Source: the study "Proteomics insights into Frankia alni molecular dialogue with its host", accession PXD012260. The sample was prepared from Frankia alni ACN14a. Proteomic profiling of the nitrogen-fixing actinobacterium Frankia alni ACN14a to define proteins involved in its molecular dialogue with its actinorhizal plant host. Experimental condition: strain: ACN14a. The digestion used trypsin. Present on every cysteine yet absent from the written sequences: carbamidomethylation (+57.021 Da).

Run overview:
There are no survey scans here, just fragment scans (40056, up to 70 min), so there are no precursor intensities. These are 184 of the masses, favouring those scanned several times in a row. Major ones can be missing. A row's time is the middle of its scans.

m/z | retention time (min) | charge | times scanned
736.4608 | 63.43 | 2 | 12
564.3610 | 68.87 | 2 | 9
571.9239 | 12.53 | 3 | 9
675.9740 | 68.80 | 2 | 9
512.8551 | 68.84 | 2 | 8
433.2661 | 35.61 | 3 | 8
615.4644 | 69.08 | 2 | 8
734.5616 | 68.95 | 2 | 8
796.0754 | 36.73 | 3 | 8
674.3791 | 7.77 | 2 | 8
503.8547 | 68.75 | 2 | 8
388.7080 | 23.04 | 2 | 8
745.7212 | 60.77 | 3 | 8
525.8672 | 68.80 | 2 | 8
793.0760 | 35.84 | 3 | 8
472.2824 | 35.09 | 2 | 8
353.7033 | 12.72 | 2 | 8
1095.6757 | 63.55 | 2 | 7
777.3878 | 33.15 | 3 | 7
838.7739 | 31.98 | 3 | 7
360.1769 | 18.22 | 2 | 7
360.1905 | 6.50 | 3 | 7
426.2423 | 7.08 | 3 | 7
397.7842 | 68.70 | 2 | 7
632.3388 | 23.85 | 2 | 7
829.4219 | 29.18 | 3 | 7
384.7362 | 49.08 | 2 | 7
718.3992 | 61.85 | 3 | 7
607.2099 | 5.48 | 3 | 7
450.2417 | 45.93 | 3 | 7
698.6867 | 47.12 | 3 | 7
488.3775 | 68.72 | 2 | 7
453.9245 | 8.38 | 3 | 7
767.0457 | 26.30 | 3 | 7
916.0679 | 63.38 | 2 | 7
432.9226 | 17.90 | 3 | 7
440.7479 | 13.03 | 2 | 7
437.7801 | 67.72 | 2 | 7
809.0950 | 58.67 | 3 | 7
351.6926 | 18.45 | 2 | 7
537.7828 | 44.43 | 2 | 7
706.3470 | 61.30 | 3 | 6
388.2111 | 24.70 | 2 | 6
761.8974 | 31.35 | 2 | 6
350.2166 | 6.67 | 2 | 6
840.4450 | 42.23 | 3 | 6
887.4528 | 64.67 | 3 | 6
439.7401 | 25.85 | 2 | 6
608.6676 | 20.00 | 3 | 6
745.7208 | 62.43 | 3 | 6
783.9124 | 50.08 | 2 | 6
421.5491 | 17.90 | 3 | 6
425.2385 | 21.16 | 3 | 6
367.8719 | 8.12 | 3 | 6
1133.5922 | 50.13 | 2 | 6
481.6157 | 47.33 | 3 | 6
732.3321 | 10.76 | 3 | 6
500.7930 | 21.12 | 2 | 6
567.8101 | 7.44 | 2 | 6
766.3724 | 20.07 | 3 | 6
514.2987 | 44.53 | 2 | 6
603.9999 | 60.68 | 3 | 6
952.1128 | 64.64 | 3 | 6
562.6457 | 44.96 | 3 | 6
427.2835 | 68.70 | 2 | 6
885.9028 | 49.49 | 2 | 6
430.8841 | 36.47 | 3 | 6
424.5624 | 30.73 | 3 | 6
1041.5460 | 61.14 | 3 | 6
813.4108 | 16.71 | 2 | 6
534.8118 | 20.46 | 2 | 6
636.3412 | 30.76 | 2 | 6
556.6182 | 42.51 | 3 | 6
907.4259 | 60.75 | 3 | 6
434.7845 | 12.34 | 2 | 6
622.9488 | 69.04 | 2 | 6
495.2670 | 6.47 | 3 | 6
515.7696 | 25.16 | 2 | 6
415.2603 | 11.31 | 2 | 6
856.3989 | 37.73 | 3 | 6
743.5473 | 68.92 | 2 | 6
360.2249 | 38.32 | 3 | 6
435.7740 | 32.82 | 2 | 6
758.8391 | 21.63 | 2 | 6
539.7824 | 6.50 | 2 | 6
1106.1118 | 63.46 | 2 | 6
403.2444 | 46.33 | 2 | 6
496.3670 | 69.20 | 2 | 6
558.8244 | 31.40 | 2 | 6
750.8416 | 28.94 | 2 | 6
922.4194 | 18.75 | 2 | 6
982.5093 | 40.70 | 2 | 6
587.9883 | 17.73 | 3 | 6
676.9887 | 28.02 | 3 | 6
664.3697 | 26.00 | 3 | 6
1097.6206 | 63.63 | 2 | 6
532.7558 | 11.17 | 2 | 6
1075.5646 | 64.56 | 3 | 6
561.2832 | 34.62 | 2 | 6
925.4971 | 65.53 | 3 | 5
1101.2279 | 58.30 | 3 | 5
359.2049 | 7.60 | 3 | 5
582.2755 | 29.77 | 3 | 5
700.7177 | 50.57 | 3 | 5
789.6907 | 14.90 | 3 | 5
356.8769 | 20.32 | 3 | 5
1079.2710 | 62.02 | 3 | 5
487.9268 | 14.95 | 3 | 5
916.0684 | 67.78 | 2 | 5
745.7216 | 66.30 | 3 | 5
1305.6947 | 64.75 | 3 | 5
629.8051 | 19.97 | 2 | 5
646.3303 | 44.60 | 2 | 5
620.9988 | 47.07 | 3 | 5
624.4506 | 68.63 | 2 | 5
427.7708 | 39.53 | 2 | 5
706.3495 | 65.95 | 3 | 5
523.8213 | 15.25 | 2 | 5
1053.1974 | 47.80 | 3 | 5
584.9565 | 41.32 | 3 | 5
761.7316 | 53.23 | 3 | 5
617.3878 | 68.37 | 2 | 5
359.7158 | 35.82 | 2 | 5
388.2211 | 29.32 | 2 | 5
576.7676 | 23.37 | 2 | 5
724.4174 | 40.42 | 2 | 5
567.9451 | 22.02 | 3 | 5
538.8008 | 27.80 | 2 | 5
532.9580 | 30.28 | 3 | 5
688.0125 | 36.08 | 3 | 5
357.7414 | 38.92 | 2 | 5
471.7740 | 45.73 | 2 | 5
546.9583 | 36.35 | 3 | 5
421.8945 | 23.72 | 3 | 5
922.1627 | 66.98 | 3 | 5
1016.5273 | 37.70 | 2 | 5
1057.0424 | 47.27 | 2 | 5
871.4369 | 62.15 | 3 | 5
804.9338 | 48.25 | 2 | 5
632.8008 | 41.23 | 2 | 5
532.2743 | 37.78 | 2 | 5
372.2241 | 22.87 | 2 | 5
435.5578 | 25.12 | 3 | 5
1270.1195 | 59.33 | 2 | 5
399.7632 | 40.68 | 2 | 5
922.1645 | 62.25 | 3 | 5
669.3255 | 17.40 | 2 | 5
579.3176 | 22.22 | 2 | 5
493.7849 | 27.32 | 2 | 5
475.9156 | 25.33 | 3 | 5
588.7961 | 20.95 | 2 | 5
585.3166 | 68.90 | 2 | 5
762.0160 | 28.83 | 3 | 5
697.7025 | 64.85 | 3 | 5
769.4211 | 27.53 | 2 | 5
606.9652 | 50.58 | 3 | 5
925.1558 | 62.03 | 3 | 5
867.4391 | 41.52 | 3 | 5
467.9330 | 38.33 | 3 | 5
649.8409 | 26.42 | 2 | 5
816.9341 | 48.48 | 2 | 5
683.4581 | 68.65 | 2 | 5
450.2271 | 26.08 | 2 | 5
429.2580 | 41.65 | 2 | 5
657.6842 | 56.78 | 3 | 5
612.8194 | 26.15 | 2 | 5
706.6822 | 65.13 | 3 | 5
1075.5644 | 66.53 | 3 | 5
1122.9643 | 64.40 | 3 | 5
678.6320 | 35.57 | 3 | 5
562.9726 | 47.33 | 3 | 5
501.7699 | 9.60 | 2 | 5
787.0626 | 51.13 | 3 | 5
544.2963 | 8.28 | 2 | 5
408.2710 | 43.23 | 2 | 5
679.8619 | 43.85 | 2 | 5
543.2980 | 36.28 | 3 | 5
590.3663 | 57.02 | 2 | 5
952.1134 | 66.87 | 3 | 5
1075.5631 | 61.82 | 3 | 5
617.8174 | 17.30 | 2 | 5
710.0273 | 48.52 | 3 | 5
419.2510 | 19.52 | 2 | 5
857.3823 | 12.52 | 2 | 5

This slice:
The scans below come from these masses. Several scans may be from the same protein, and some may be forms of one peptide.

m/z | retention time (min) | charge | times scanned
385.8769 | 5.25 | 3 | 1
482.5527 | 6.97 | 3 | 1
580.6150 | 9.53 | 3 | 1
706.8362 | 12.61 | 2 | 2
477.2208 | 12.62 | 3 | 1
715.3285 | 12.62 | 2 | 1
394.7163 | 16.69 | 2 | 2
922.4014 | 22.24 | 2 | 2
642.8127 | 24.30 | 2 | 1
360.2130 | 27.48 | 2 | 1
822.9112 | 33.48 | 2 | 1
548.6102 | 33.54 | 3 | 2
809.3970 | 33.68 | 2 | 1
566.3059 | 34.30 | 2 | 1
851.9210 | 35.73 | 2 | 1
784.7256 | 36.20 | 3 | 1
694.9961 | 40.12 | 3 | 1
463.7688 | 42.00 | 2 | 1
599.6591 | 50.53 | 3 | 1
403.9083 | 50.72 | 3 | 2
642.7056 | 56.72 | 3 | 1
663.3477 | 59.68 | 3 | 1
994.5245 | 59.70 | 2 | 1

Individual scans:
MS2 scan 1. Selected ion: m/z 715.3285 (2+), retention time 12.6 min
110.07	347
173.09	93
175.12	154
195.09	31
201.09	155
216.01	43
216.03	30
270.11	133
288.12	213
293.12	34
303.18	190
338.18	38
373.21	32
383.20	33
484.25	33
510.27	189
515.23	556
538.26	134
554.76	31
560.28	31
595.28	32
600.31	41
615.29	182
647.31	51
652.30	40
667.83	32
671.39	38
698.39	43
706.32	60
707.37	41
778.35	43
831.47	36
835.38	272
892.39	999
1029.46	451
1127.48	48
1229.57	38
Matched peaks:
* 175.12 = y1 +R
* 303.18 = y2 +Q
* 560.28 = y4 +QE
* 647.31 = y5 +S
* 778.35 = y6 +M
* 835.38 = y7 +G
* 892.39 = y8 +G
* 1029.46 = y9 +H
* 515.23 = y9^2
* 1229.57 = y11 +SL
* 615.29 = y11^2
* 201.09 = b2 +AE
* 288.12 = b3 +S
* 538.26 = b5 +LH
* 595.28 = b6 +G
* 652.30 = b7 +G
* 1127.48 = b11
* 270.11 = b3-H2O
* 383.20 = b4-H2O
* 173.09 = a2
* 510.27 = a5
* 706.32 = prec-H2O^2
* 195.09 = int. HG
* 338.18 = int. SLH
* 110.07 = imm. H
Ranked matches:
#1 AESLHGGMSQEQR - confident

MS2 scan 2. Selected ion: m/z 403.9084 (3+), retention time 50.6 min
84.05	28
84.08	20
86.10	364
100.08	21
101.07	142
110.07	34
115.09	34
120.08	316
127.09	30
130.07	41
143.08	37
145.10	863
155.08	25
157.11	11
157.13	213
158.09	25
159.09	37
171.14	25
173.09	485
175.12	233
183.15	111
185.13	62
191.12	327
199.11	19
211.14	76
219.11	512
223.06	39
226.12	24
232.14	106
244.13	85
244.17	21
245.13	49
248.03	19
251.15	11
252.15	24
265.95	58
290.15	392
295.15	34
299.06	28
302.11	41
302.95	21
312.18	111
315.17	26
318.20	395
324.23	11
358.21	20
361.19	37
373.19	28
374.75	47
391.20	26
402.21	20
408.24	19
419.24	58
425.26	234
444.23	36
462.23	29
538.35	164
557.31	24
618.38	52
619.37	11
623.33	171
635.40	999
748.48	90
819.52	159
Matched peaks:
* 175.12 = y1 +R
* 312.18 = y2 +H
* 425.26 = y3 +L
* 538.35 = y4 +L
* 635.40 = y5 +P
* 318.20 = y5^2
* 748.48 = y6 +L
* 374.75 = y6^2
* 819.52 = y7 +A
* 173.09 = b2 +TA
* 244.13 = b3 +A
* 391.20 = b4 +F
* 462.23 = b5 +A
* 157.11 = y1-H2O
* 158.09 = y1-NH3
* 295.15 = y2-NH3
* 408.24 = y3-NH3
* 618.38 = y5-NH3
* 155.08 = b2-H2O
* 226.12 = b3-H2O
* 373.19 = b4-H2O
* 444.23 = b5-H2O
* 557.31 = b6-H2O
* 145.10 = a2
* 115.09 = int. AA-CO
* 143.08 = int. AA
* 157.13 = int. AL-CO
* 183.15 = int. LP-CO
* 185.13 = int. AL
* 191.12 = int. AF-CO
* 211.14 = int. LP
* 219.11 = int. AF
* 251.15 = int. LH
* 290.15 = int. AAF
* 324.23 = int. LPL
* 361.19 = int. AAFA
* 86.10 = imm. L/I
* 110.07 = imm. H
* 120.08 = imm. F
Ranked matches:
#1 TAAFALPLLHR - confident

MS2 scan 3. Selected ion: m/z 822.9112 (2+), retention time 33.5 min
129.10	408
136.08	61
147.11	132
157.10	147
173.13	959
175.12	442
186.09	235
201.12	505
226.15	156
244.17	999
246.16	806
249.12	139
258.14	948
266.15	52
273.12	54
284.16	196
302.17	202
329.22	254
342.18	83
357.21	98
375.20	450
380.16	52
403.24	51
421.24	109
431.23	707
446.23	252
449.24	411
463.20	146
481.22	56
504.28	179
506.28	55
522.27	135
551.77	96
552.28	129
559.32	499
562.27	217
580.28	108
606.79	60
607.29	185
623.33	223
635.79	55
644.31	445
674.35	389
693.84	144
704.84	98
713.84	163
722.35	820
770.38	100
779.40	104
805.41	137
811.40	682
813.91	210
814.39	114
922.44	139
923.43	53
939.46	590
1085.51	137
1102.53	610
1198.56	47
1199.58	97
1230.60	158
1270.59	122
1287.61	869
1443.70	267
Matched peaks:
* 175.12 = y1 +R
* 246.16 = y2 +A
* 375.20 = y3 +E
* 446.23 = y4 +A
* 559.32 = y5 +L
* 674.35 = y6 +D
* 811.40 = y7 +H
* 939.46 = y8 +Q
* 1102.53 = y9 +Y
* 551.77 = y9^2
* 1230.60 = y10 +Q
* 1287.61 = y11 +G
* 644.31 = y11^2
* 693.84 = y12^2 +V
* 1443.70 = y13 +G
* 722.35 = y13^2
* 201.12 = b2 +SI
* 258.14 = b3 +G
* 357.21 = b4 +V
* 1085.51 = b10
* 922.44 = y8-NH3
* 606.79 = y10-H2O^2
* 607.29 = y10-NH3^2
* 1270.59 = y11-NH3
* 635.79 = y11-NH3^2
* 713.84 = y13-NH3^2
* 770.38 = y14-NH3^2
* 173.13 = a2
* 329.22 = a4
* 129.10 = int. GV-CO
* 157.10 = int. GV
* 186.09 = int. GQ
* 342.18 = int. GVGQ
* 136.08 = imm. Y
* 552.28 = y9^2 isotope
Ranked matches:
#1 SIGVGQYQHDLAEAR with an M+1 precursor - confident

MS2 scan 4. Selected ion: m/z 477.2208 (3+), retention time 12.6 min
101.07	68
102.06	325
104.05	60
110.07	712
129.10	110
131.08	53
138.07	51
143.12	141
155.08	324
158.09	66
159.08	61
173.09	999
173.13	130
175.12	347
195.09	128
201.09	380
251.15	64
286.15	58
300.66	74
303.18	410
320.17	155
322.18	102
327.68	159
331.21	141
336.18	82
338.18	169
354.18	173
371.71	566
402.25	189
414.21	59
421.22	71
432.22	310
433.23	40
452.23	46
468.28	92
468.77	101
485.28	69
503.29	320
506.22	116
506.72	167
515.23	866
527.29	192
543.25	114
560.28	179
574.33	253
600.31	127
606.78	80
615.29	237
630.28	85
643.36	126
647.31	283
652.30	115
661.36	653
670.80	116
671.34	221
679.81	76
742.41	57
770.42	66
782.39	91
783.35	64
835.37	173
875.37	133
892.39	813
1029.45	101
Same neutral mass as scan 1, at another charge and at about the same time. Shared peaks include that scan's y2, y4, y5, y7, y8, y9, y9^2 and y11^2.
Matched peaks:
* 175.12 = y1 +R
* 303.18 = y2 +Q
* 432.22 = y3 +E
* 560.28 = y4 +Q
* 647.31 = y5 +S
* 835.37 = y7 +GM
* 892.39 = y8 +G
* 1029.45 = y9 +H
* 515.23 = y9^2
* 615.29 = y11^2 +SL
* 679.81 = y12^2 +E
* 201.09 = b2 +AE
* 783.35 = b8
* 158.09 = y1-NH3
* 286.15 = y2-NH3
* 414.21 = y3-H2O
* 543.25 = y4-NH3
* 630.28 = y5-NH3
* 875.37 = y8-NH3
* 506.22 = y9-H2O^2
* 506.72 = y9-NH3^2
* 670.80 = y12-H2O^2
* 173.09 = a2
* 195.09 = int. HG
* 251.15 = int. LH
* 320.17 = int. SLH-H2O
* 338.18 = int. SLH
* 101.07 = imm. Q
* 102.06 = imm. E
* 104.05 = imm. M
* 110.07 = imm. H
Ranked matches:
#1 AESLHGGMSQEQR - confident

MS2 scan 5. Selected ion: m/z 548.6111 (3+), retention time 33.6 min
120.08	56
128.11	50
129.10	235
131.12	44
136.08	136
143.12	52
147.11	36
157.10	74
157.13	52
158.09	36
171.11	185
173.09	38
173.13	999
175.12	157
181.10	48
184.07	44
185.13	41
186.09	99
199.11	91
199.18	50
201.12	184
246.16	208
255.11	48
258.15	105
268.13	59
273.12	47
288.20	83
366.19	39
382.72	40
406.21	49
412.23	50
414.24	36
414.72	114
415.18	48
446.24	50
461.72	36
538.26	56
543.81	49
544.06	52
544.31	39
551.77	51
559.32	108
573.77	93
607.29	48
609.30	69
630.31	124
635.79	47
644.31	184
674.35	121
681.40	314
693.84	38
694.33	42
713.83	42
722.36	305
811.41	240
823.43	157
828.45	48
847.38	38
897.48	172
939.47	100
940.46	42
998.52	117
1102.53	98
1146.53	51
Matched peaks:
* 175.12 = y1 +R
* 246.16 = y2 +A
* 446.24 = y4 +AE
* 559.32 = y5 +L
* 674.35 = y6 +D
* 811.41 = y7 +H
* 406.21 = y7^2
* 939.47 = y8 +Q
* 1102.53 = y9 +Y
* 551.77 = y9^2
* 644.31 = y11^2 +GQ
* 693.84 = y12^2 +V
* 722.36 = y13^2 +G
* 201.12 = b2 +SI
* 258.15 = b3 +G
* 414.24 = b5 +VG
* 158.09 = y1-NH3
* 461.72 = y8-NH3^2
* 607.29 = y10-NH3^2
* 635.79 = y11-NH3^2
* 713.83 = y13-NH3^2
* 173.13 = a2
* 129.10 = int. GV-CO
* 143.12 = int. IG-CO
* 157.10 = int. GV
* 157.13 = int. LA-CO
* 171.11 = int. IG
* 185.13 = int. LA
* 186.09 = int. GQ
* 136.08 = imm. Y
* 694.33 = y12^2 isotope
Ranked matches:
#1 SIGVGQYQHDLAEAR - confident

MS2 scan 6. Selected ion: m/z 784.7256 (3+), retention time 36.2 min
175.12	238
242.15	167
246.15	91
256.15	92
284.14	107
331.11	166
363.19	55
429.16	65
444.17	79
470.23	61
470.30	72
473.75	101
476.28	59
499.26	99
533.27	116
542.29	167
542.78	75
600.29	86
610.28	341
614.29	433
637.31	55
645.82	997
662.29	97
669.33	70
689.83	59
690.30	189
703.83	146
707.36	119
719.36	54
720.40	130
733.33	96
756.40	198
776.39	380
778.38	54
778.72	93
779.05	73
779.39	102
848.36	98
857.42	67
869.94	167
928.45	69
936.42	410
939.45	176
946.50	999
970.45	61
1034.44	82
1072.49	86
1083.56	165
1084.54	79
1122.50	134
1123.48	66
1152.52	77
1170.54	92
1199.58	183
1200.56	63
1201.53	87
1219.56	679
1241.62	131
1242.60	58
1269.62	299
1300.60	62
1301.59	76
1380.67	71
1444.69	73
Matched peaks:
* 175.12 = y1 +R
* 470.30 = y4 +PVV
* 720.40 = y6 +SY
* 946.50 = y8 +PE
* 473.75 = y8^2
* 1083.56 = y9 +H
* 542.29 = y9^2
* 707.36 = y13^2
* 869.94 = y16^2 +PLD
* 499.26 = b5
* 614.29 = b6 +D
* 939.45 = b9 +PLD
* 470.23 = b9^2
* 1170.54 = b12 +GSS
* 1269.62 = b13 +V
* 703.83 = b14^2 +H
* 533.27 = y9-H2O^2
* 1152.52 = b12-H2O
* 778.72 = prec-H2O^3
* 779.05 = prec-NH3^3
Ranked matches:
#1 IRGGDDPLDGSSVHPESYPVVR - probable

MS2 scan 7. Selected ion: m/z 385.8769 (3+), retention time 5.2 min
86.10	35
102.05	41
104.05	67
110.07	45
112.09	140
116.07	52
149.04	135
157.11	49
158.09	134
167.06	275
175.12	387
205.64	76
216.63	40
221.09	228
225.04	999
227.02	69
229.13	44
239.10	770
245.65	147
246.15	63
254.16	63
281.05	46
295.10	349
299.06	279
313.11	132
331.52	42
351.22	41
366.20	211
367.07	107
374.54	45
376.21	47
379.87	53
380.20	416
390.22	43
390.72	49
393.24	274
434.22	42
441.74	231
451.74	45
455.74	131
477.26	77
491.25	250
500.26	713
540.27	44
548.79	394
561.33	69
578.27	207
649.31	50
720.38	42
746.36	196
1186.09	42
Matched peaks:
* 175.12 = y1 +R
* 246.15 = y2 +A
* 434.22 = y4 +GM
* 578.27 = y6 +SG
* 649.31 = y7 +A
* 746.36 = y8 +P
* 451.74 = y9^2 +R
* 500.26 = y10^2 +P
* 254.16 = b2 +RP
* 205.64 = b3^2 +R
* 390.22 = b8^2
* 455.74 = b9^2 +M
* 157.11 = y1-H2O
* 158.09 = y1-NH3
* 229.13 = y2-NH3
* 393.24 = b3-NH3
* 245.65 = b4-NH3^2
* 561.33 = b5-NH3
* 379.87 = prec-H2O^3
* 380.20 = prec-NH3^3
* 351.22 = int. PRP
* 104.05 = imm. M
* 112.09 = imm. R-NH3
Ranked matches:
#1 RPRPASGGMAR - confident

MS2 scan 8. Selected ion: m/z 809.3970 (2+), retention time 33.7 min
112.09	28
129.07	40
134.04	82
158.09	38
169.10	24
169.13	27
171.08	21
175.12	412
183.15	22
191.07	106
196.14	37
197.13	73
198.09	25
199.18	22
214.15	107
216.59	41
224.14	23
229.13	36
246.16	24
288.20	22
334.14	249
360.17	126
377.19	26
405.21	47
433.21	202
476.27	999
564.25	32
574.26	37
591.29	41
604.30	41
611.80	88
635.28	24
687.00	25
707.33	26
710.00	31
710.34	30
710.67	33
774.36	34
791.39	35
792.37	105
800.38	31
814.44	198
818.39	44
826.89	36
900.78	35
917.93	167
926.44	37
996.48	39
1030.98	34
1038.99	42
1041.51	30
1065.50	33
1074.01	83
Matched peaks: nothing assigned
Ranked matches: not identified

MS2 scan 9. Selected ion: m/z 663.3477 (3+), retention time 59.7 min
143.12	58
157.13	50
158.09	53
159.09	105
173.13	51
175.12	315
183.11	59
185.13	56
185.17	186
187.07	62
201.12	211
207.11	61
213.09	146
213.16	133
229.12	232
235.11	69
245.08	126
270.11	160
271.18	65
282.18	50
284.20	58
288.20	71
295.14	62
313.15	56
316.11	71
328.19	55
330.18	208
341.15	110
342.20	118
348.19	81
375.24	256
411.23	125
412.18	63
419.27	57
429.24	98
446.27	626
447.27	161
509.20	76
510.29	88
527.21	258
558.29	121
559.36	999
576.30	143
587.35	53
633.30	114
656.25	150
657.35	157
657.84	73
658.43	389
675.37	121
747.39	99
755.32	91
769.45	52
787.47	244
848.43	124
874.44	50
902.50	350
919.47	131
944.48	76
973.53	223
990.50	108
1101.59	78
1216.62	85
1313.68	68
Matched peaks:
* 175.12 = y1 +R
* 288.20 = y2 +L
* 375.24 = y3 +S
* 446.27 = y4 +A
* 559.36 = y5 +I
* 658.43 = y6 +V
* 787.47 = y7 +E
* 902.50 = y8 +D
* 973.53 = y9 +A
* 1101.59 = y11 +GA
* 1216.62 = y12 +D
* 1313.68 = y13 +P
* 235.11 = b2 +FS
* 348.19 = b3 +L
* 576.30 = b5 +VE
* 675.37 = b6 +V
* 944.48 = b9 +PDG
* 158.09 = y1-NH3
* 271.18 = y2-NH3
* 429.24 = y4-NH3
* 330.18 = b3-H2O
* 558.29 = b5-H2O
* 207.11 = a2
* 657.35 = prec-H2O^3
* 157.13 = int. IA-CO
* 173.13 = int. SL-CO
* 183.11 = int. SL-H2O
* 185.13 = int. IA
* 185.17 = int. LV-CO
* 187.07 = int. AD
* 201.12 = int. SL
* 213.09 = int. PD
* 213.16 = int. LV
* 229.12 = int. VE
* 245.08 = int. DE
* 270.11 = int. PDG
* 284.20 = int. VIA
* 316.11 = int. ADE
* 328.19 = int. VEV
* 341.15 = int. PDGA
* 342.20 = int. LVE
* 527.21 = int. PDGAAD
Ranked matches:
#1 FSLVEVPDGAADEVIASLR - confident

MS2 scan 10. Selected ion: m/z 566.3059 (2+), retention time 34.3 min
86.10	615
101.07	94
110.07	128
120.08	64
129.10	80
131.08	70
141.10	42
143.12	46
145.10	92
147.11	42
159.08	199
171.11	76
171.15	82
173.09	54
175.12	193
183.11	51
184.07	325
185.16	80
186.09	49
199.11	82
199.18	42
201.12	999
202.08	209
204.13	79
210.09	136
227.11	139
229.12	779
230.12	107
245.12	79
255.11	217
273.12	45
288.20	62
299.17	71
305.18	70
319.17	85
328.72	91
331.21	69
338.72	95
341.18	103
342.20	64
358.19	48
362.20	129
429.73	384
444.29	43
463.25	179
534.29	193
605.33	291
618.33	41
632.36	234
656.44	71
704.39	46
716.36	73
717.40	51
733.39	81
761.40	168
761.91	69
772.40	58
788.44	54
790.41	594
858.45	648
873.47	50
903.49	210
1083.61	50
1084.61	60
Matched peaks:
* 147.11 = y1 +K
* 204.13 = y2 +G
* 305.18 = y3 +T
* 362.20 = y4 +G
* 463.25 = y5 +T
* 534.29 = y6 +A
* 605.33 = y7 +A
* 733.39 = y8 +Q
* 790.41 = y9 +G
* 903.49 = y10 +L
* 229.12 = b2 +DL
* 342.20 = b3 +L
* 129.10 = y1-H2O
* 716.36 = y8-NH3
* 358.19 = y8-H2O^2
* 772.40 = y9-H2O
* 201.12 = a2
* 131.08 = int. TG-CO
* 143.12 = int. LG-CO
* 145.10 = int. AT-CO
* 159.08 = int. TG
* 171.11 = int. LG
* 173.09 = int. AT
* 186.09 = int. GQ
* 230.12 = int. ATG
* 299.17 = int. LGQ
* 86.10 = imm. L/I
* 101.07 = imm. Q
Ranked matches:
#1 DLLGQAATGTGK - confident
Apparently also in the isolation window: GGSAPEGMLGVR (2+), giving y1 175.12, b3 202.08, b4 273.12, y3 331.21, y4 444.29, y6 632.36, y7 761.40, y8 858.45

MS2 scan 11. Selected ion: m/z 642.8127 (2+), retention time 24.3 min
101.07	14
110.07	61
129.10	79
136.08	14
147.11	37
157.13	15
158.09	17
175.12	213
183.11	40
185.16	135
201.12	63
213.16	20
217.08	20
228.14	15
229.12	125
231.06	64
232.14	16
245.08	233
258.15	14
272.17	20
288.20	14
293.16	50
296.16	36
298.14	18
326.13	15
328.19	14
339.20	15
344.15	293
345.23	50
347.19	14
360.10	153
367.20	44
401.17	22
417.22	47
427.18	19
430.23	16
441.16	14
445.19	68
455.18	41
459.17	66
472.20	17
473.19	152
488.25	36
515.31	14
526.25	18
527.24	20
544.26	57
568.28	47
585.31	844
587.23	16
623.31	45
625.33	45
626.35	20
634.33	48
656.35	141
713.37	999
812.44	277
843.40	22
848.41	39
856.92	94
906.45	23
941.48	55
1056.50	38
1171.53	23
Matched peaks:
* 175.12 = y1 +R
* 232.14 = y2 +G
* 417.22 = y5 +GGA
* 488.25 = y6 +A
* 585.31 = y7 +P
* 293.16 = y7^2
* 656.35 = y8 +A
* 713.37 = y9 +G
* 812.44 = y10 +V
* 941.48 = y11 +E
* 1056.50 = y12 +D
* 1171.53 = y13 +D
* 229.12 = b2 +LD
* 344.15 = b3 +D
* 473.19 = b4 +E
* 158.09 = y1-NH3
* 568.28 = y7-NH3
* 326.13 = b3-H2O
* 455.18 = b4-H2O
* 201.12 = a2
* 445.19 = a4
* 217.08 = int. DE-CO
* 228.14 = int. VGA
* 231.06 = int. DD
* 245.08 = int. DE
* 360.10 = int. DDE
* 401.17 = int. DEVG
* 459.17 = int. DDEV
Ranked matches:
#1 LDDEVGAPAGGAGR - confident

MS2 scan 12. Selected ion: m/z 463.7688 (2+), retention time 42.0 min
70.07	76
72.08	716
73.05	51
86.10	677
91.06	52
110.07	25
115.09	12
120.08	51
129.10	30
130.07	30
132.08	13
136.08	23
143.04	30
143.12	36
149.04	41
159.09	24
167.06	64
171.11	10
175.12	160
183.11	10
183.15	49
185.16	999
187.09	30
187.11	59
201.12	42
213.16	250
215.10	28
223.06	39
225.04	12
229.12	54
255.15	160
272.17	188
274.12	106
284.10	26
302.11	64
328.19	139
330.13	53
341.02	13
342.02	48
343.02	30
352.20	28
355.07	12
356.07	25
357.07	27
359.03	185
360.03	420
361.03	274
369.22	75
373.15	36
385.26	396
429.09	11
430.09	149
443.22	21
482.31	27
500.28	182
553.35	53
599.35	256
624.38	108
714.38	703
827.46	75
Matched peaks:
* 175.12 = y1 +R
* 272.17 = y2 +P
* 385.26 = y3 +I
* 500.28 = y4 +D
* 599.35 = y5 +V
* 714.38 = y6 +D
* 827.46 = y7 +L
* 213.16 = b2 +VL
* 328.19 = b3 +D
* 255.15 = y2-NH3
* 185.16 = a2
* 187.11 = int. DV-CO
* 201.12 = int. LD-CO
* 215.10 = int. DV
* 229.12 = int. LD
* 330.13 = int. DVD
* 443.22 = int. LDVD
* 70.07 = imm. P
* 72.08 = imm. V
* 86.10 = imm. L/I
Ranked matches:
#1 VLDVDIPR - confident

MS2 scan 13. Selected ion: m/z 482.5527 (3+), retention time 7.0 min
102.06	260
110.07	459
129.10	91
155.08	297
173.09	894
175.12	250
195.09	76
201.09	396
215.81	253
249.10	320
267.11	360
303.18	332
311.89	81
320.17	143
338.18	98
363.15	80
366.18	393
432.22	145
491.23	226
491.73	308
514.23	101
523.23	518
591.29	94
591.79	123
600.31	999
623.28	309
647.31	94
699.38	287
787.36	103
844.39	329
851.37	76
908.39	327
Against scan 1, this peptide measures about 15.99 Da heavier. Shared peaks include that scan's b2, y1, y2 and y5. Moved by the same mass, divided by the ion's charge: scan 1's y7 to 851.37, y8 to 908.39, y9^2 to 523.23, y11^2 to 623.28.
Matched peaks:
* 175.12 = y1 +R
* 303.18 = y2 +Q
* 432.22 = y3 +E
* 647.31 = y5 +SQ
* 851.37 = y7 +GM[Oxidation]
* 908.39 = y8 +G
* 523.23 = y9^2 +H
* 623.28 = y11^2 +SL
* 201.09 = b2 +AE
* 844.39 = y8-CH4SO
* 491.23 = y9-CH4SO^2
* 514.23 = y9-H2O^2
* 591.29 = y11-CH4SO^2
* 173.09 = a2
* 195.09 = int. HG
* 320.17 = int. SLH-H2O
* 338.18 = int. SLH
* 102.06 = imm. E
* 110.07 = imm. H
* 591.79 = y11-CH4SO^2 isotope
Ranked matches:
#1 AESLHGGM[Oxidation]SQEQR - confident

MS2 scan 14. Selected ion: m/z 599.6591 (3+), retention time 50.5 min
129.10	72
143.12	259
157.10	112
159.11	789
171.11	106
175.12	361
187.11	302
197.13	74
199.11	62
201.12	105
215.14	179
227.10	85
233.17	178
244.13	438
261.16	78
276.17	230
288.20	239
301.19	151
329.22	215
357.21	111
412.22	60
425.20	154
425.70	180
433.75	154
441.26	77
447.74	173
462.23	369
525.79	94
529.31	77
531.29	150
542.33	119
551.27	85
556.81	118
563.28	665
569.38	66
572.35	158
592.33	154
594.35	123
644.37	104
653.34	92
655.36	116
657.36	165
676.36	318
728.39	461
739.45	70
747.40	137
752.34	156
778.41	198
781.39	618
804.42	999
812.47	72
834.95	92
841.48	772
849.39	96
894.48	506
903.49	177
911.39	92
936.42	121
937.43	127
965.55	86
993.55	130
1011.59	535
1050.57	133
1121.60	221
Matched peaks:
* 175.12 = y1 +R
* 276.17 = y2 +T
* 462.23 = y4 +GE
* 563.28 = y5 +T
* 676.36 = y6 +I
* 747.40 = y7 +A
* 804.42 = y8 +G
* 903.49 = y9 +V
* 834.95 = y16^2
* 441.26 = b5
* 781.39 = b8 +PQD
* 894.48 = b9 +L
* 447.74 = b9^2
* 993.55 = b10 +V
* 1050.57 = b11 +G
* 525.79 = b11^2
* 1121.60 = b12 +A
Ranked matches:
#1 GAGVRPQDLVGAITGETR - confident
Apparently also in the isolation window: SVGILADLQGPK (2+), giving b2 187.11, b3 244.13, y3 301.19, b4 357.21, y5 542.33, y6 657.36, y7 728.39, y8 841.48, y10 1011.59

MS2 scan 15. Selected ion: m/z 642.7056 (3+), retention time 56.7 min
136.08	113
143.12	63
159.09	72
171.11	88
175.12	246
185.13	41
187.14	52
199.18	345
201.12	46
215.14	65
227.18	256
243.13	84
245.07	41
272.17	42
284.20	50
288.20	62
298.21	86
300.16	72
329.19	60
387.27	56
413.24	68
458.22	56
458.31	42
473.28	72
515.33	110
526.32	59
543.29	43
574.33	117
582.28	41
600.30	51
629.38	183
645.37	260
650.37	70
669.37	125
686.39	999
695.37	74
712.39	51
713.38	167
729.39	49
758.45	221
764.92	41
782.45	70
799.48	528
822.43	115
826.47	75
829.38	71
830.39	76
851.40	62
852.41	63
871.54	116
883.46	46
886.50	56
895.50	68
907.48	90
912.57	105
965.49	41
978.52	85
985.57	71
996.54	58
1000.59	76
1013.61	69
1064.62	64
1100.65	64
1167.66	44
Matched peaks:
* 175.12 = y1 +R
* 288.20 = y2 +L
* 387.27 = y3 +V
* 458.31 = y4 +A
* 515.33 = y5 +G
* 629.38 = y6 +N
* 686.39 = y7 +G
* 799.48 = y8 +I
* 912.57 = y9 +L
* 1013.61 = y10 +T
* 1100.65 = y11 +S
* 227.18 = b2 +IL
* 298.21 = b3 +A
* 713.38 = b8
* 826.47 = b9 +L
* 669.37 = y7-NH3
* 782.45 = y8-NH3
* 695.37 = b8-H2O
* 895.50 = b10-H2O
* 996.54 = b11-H2O
* 199.18 = a2
* 143.12 = int. IG-CO
* 171.11 = int. IG
* 185.13 = int. LA
* 187.14 = int. TL-CO
* 201.12 = int. LS
* 215.14 = int. TL
* 243.13 = int. EL
* 284.20 = int. LIG
Ranked matches:
#1 ILAATGGELSTLIGNGAVLR - confident

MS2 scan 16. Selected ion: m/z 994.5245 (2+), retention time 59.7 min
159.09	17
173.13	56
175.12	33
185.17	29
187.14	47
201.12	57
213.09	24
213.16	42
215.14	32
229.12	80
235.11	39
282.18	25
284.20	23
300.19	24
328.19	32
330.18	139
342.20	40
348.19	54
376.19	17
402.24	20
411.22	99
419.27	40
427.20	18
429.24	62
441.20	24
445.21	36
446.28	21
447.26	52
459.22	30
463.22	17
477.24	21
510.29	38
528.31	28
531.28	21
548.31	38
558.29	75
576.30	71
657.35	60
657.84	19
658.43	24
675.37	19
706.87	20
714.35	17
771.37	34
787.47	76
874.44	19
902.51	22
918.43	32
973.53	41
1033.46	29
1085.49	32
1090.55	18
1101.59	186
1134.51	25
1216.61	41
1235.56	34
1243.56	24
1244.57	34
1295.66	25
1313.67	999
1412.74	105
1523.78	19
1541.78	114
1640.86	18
Same neutral mass as scan 9, in a different charge state and at about the same time. Recurring here: that scan's y1, y4, y6, y7, y9, y11, y12 and y13.
Matched peaks:
* 175.12 = y1 +R
* 446.28 = y4 +ASL
* 658.43 = y6 +VI
* 787.47 = y7 +E
* 973.53 = y9 +AD
* 1101.59 = y11 +GA
* 1216.61 = y12 +D
* 1313.67 = y13 +P
* 1412.74 = y14 +V
* 706.87 = y14^2
* 1541.78 = y15 +E
* 1640.86 = y16 +V
* 235.11 = b2 +FS
* 348.19 = b3 +L
* 447.26 = b4 +V
* 576.30 = b5 +E
* 675.37 = b6 +V
* 1295.66 = y13-H2O
* 1523.78 = y15-H2O
* 330.18 = b3-H2O
* 558.29 = b5-H2O
* 419.27 = a4
* 548.31 = a5
* 173.13 = int. SL-CO
* 185.17 = int. LV-CO
* 201.12 = int. SL
* 213.09 = int. PD
* 213.16 = int. LV
* 229.12 = int. VE
* 282.18 = int. SLV-H2O
* 284.20 = int. VIA
* 300.19 = int. SLV
* 328.19 = int. VEV
* 342.20 = int. LVE
* 441.20 = int. EVPD
Ranked matches:
#1 FSLVEVPDGAADEVIASLR - confident

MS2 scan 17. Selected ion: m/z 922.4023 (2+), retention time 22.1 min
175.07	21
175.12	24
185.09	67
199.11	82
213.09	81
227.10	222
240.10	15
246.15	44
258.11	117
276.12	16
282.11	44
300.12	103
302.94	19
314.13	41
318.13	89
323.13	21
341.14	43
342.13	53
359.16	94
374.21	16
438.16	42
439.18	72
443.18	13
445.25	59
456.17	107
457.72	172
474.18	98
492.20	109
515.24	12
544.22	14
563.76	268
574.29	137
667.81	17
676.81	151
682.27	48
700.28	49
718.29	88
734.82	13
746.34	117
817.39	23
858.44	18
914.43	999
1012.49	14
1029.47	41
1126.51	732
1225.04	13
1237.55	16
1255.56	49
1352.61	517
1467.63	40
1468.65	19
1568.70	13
Matched peaks:
* 175.12 = y1 +R
* 246.15 = y2 +A
* 374.21 = y3 +Q
* 445.25 = y4 +A
* 574.29 = y5 +E
* 746.34 = y7 +GD
* 817.39 = y8 +A
* 914.43 = y9 +P
* 457.72 = y9^2
* 1029.47 = y10 +D
* 515.24 = y10^2
* 1126.51 = y11 +P
* 563.76 = y11^2
* 1255.56 = y12 +E
* 1352.61 = y13 +P
* 676.81 = y13^2
* 1467.63 = y14 +D
* 1568.70 = y15 +T
* 175.07 = b2 +SS
* 276.12 = b3 +T
* 492.20 = b5 +TD
* 718.29 = b7 +PE
* 1237.55 = y12-H2O
* 667.81 = y13-H2O^2
* 258.11 = b3-H2O
* 359.16 = b4-H2O
* 474.18 = b5-H2O
* 700.28 = b7-H2O
* 185.09 = int. DP-CO
* 199.11 = int. PE-CO
* 213.09 = int. DP
* 227.10 = int. PE
* 300.12 = int. TTD-H2O
* 314.13 = int. TDP
* 318.13 = int. TTD
* 341.14 = int. DPAG
* 342.13 = int. DPE
* 439.18 = int. DPEP
* 443.18 = int. TDPE
Ranked matches:
#1 SSTTDPEPDPAGDEAQAR - confident

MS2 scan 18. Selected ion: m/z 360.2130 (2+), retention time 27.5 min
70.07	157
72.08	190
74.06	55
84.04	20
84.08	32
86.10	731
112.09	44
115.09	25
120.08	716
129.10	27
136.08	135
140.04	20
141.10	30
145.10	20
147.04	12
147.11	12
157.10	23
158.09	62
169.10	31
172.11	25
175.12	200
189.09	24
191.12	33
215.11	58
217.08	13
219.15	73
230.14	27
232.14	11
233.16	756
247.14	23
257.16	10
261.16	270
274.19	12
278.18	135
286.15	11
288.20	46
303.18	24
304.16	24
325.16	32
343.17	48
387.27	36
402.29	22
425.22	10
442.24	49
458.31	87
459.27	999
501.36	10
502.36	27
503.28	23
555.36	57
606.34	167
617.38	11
Matched peaks:
* 175.12 = y1 +R
* 232.14 = y2 +G
* 303.18 = y3 +A
* 459.27 = y5 +VG
* 230.14 = y5^2
* 606.34 = y6 +F
* 261.16 = b2 +LF
* 158.09 = y1-NH3
* 215.11 = y2-NH3
* 286.15 = y3-NH3
* 343.17 = y4-NH3
* 442.24 = y5-NH3
* 233.16 = a2
* 129.10 = int. VG-CO
* 157.10 = int. VG
* 219.15 = int. FV-CO
* 247.14 = int. FV
* 72.08 = imm. V
* 86.10 = imm. L/I
* 112.09 = imm. R-NH3
* 120.08 = imm. F
Ranked matches:
#1 LFVGAGR - confident

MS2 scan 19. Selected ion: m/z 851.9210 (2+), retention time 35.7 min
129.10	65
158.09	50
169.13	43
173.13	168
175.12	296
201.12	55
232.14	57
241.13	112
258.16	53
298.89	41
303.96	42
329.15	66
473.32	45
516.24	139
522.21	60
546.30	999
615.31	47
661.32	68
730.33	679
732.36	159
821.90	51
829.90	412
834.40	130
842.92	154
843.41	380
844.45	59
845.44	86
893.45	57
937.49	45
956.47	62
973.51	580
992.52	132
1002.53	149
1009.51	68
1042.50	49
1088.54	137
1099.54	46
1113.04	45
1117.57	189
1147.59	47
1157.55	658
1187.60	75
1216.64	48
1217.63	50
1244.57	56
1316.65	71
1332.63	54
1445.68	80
Matched peaks:
* 175.12 = y1 +R
* 232.14 = y2 +G
* 546.30 = y5 +SLN
* 661.32 = y6 +D
* 732.36 = y7 +A
* 845.44 = y8 +L
* 973.51 = y9 +Q
* 1088.54 = y10 +D
* 1187.60 = y11 +V
* 1316.65 = y12 +E
* 1445.68 = y13 +E
* 258.16 = b2 +TR
* 516.24 = b4 +EE
* 615.31 = b5 +V
* 730.33 = b6 +D
* 1042.50 = b9 +QLA
* 1157.55 = b10 +D
* 1244.57 = b11 +S
* 158.09 = y1-NH3
* 329.15 = y3-NH3
* 956.47 = y9-NH3
* 241.13 = b2-NH3
* 842.92 = prec-H2O^2
* 843.41 = prec-NH3^2
* 173.13 = int. SL-CO
* 201.12 = int. SL
Ranked matches:
#1 TREEVDQLADSLNGR - confident

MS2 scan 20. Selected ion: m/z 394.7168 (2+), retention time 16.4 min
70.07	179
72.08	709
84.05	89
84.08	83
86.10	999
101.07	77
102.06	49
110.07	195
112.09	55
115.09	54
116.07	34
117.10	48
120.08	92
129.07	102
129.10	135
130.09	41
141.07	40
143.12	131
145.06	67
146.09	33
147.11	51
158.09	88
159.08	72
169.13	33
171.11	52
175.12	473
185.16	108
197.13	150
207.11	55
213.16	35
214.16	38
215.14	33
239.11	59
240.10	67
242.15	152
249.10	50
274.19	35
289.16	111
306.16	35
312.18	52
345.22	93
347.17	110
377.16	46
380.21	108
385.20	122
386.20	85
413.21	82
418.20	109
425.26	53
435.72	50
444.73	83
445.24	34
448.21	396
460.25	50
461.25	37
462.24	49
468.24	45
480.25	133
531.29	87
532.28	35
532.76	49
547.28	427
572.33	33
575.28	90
Matched peaks:
* 175.12 = y1 +R
* 347.17 = y3 +GD
* 448.21 = y4 +T
* 547.28 = y5 +V
* 129.07 = b2 +AG
* 242.15 = b3 +I
* 158.09 = y1-NH3
* 101.07 = a2
* 214.16 = a3
* 386.20 = prec-NH3^2
* 141.07 = int. TG-H2O
* 143.12 = int. GI-CO
* 159.08 = int. TG
* 171.11 = int. GI
* 185.16 = int. IV-CO
* 213.16 = int. IV
* 72.08 = imm. V
* 86.10 = imm. L/I
* 112.09 = imm. R-NH3
Ranked matches:
#1 AGIVTGDR - probable

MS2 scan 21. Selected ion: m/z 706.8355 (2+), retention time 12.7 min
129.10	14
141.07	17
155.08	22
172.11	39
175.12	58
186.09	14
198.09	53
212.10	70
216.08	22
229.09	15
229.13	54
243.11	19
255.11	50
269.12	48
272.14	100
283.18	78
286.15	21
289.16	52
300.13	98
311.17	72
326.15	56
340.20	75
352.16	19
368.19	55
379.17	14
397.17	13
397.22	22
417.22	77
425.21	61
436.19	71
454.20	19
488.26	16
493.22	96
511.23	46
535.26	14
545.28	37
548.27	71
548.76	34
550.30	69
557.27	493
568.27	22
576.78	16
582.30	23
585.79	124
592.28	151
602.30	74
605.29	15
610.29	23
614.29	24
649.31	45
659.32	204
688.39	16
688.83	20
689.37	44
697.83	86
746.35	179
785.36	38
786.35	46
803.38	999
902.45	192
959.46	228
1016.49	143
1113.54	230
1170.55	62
Matched peaks:
* 175.12 = y1 +R
* 289.16 = y2 +N
* 417.22 = y4 +GA
* 488.26 = y5 +A
* 545.28 = y6 +G
* 602.30 = y7 +G
* 659.32 = y8 +G
* 746.35 = y9 +S
* 803.38 = y10 +G
* 902.45 = y11 +V
* 959.46 = y12 +G
* 1016.49 = y13 +G
* 1113.54 = y14 +P
* 557.27 = y14^2
* 1170.55 = y15 +G
* 585.79 = y15^2
* 614.29 = y16^2 +G
* 186.09 = b3 +GGA
* 243.11 = b4 +G
* 300.13 = b5 +G
* 454.20 = b7 +PG
* 511.23 = b8 +G
* 610.29 = b9 +V
* 272.14 = y2-NH3
* 785.36 = y10-H2O
* 786.35 = y10-NH3
* 548.27 = y14-H2O^2
* 548.76 = y14-NH3^2
* 576.78 = y15-H2O^2
* 605.29 = y16-H2O^2
* 379.17 = b6-H2O
* 436.19 = b7-H2O
* 493.22 = b8-H2O
* 592.28 = b9-H2O
* 649.31 = b10-H2O
* 582.30 = a9
* 697.83 = prec-H2O^2
* 155.08 = int. GP
* 212.10 = int. GGP
* 269.12 = int. GGPG
* 311.17 = int. PGGV
* 368.19 = int. PGGVG
Ranked matches:
#1 GGAGGPGGVGSGGGAGANR - confident

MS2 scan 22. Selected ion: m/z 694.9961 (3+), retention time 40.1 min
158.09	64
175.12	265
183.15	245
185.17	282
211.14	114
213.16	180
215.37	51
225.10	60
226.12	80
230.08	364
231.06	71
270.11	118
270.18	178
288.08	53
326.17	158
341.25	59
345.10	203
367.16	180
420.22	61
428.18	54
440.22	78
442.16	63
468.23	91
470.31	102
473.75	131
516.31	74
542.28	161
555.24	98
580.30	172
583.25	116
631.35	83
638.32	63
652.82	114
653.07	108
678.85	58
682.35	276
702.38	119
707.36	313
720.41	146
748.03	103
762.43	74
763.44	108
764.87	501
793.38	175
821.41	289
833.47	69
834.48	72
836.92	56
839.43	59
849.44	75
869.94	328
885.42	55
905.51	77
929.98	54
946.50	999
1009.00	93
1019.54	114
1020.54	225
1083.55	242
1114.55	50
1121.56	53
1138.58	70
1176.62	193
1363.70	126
Compared with scan 6, the neutral mass is about 269.19 Da lighter. Shared peaks include scan 6's y4, y6, y8, y8^2, y9, y9^2, y13^2 and y16^2. Shifted by that mass: that scan's b5 to 230.08 (b3 here), b6 to 345.10 (b4 here).
Matched peaks:
* 175.12 = y1 +R
* 470.31 = y4 +PVV
* 720.41 = y6 +SY
* 849.44 = y7 +E
* 946.50 = y8 +P
* 473.75 = y8^2
* 1083.55 = y9 +H
* 542.28 = y9^2
* 678.85 = y12^2 +SSV
* 707.36 = y13^2 +G
* 764.87 = y14^2 +D
* 821.41 = y15^2 +L
* 869.94 = y16^2 +P
* 230.08 = b3 +GGD
* 345.10 = b4 +D
* 442.16 = b5 +P
* 555.24 = b6 +L
* 158.09 = y1-NH3
* 183.15 = int. PL-CO
* 211.14 = int. PL
* 231.06 = int. DD
* 288.08 = int. GDD
* 326.17 = int. DPL
Ranked matches:
#1 GGDDPLDGSSVHPESYPVVR - confident

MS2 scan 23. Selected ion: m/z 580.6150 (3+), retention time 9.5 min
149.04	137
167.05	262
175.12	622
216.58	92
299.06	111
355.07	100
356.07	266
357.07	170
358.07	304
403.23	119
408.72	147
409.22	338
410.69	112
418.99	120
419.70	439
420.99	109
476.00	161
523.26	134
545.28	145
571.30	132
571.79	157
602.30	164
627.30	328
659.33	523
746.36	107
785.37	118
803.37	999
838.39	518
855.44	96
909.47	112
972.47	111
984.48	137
Compared with scan 21, the neutral mass is about 327.17 Da heavier. The peaks in common include that scan's y1, y6, y7, y8, y9 and y10. Moved by the same mass: scan 21's b5 to 627.30 (b9 here), b8 to 838.39 (b12 here).
Matched peaks:
* 175.12 = y1 +R
* 545.28 = y6
* 602.30 = y7 +G
* 659.33 = y8 +G
* 746.36 = y9 +S
* 803.37 = y10 +G
* 627.30 = b9
* 838.39 = b12 +PGG
* 419.70 = b12^2
* 785.37 = y10-H2O
* 410.69 = b12-H2O^2
Ranked matches:
#1 GGGRGGAGGPGGVGSGGGAGANR - probable

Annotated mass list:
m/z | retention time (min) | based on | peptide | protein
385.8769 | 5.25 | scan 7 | RPRPASGGMAR | deaD
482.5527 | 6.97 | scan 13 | AESLHGGM[Oxidation]SQEQR | deaD
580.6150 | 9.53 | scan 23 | GGGRGGAGGPGGVGSGGGAGANR | Transcriptional accessory protein (Q0RTD4)
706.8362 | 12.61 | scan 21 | GGAGGPGGVGSGGGAGANR | Transcriptional accessory protein (Q0RTD4)
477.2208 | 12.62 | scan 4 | AESLHGGMSQEQR | deaD
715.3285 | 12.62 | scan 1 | AESLHGGMSQEQR | deaD
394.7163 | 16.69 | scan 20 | AGIVTGDR | Transcriptional accessory protein (Q0RTD4)
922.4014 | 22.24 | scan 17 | SSTTDPEPDPAGDEAQAR | deaD
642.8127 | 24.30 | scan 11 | LDDEVGAPAGGAGR | Transcriptional accessory protein (Q0RTD4)
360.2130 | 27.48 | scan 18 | LFVGAGR | deaD
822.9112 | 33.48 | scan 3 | SIGVGQYQHDLAEAR with an M+1 precursor | Transcriptional accessory protein (Q0RTD4)
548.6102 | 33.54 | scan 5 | SIGVGQYQHDLAEAR | Transcriptional accessory protein (Q0RTD4)
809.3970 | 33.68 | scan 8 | unassigned | -
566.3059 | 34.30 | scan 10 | DLLGQAATGTGK | deaD
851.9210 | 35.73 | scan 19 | TREEVDQLADSLNGR | deaD
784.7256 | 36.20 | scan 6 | IRGGDDPLDGSSVHPESYPVVR | Transcriptional accessory protein (Q0RTD4)
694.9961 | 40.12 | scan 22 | GGDDPLDGSSVHPESYPVVR | Transcriptional accessory protein (Q0RTD4)
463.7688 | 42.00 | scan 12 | VLDVDIPR | Transcriptional accessory protein (Q0RTD4)
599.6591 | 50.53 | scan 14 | GAGVRPQDLVGAITGETR | deaD
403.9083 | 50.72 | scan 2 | TAAFALPLLHR | deaD
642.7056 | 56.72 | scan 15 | ILAATGGELSTLIGNGAVLR | Transcriptional accessory protein (Q0RTD4)
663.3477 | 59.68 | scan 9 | FSLVEVPDGAADEVIASLR | deaD
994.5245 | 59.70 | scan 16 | FSLVEVPDGAADEVIASLR | deaD

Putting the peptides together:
- Scans 1, 2, 4, 7, 9, 10, 13, 14, 16, 17, 18 and 19: 9 peptides of RNA helicase (deaD, Q0RTL3). These scans cover residues 2-19, 96-118, 310-324, 328-340, 521-556 and 571-589 of its 608 residues.
- Scans 3, 5, 6, 11, 12, 15, 20, 21, 22 and 23: 9 peptides of Transcriptional accessory protein (FRAAL0492, Q0RTD4). These scans cover residues 475-489, 567-588, 590-609, 716-723, 732-745, 822-844 and 877-884 of its 895 residues.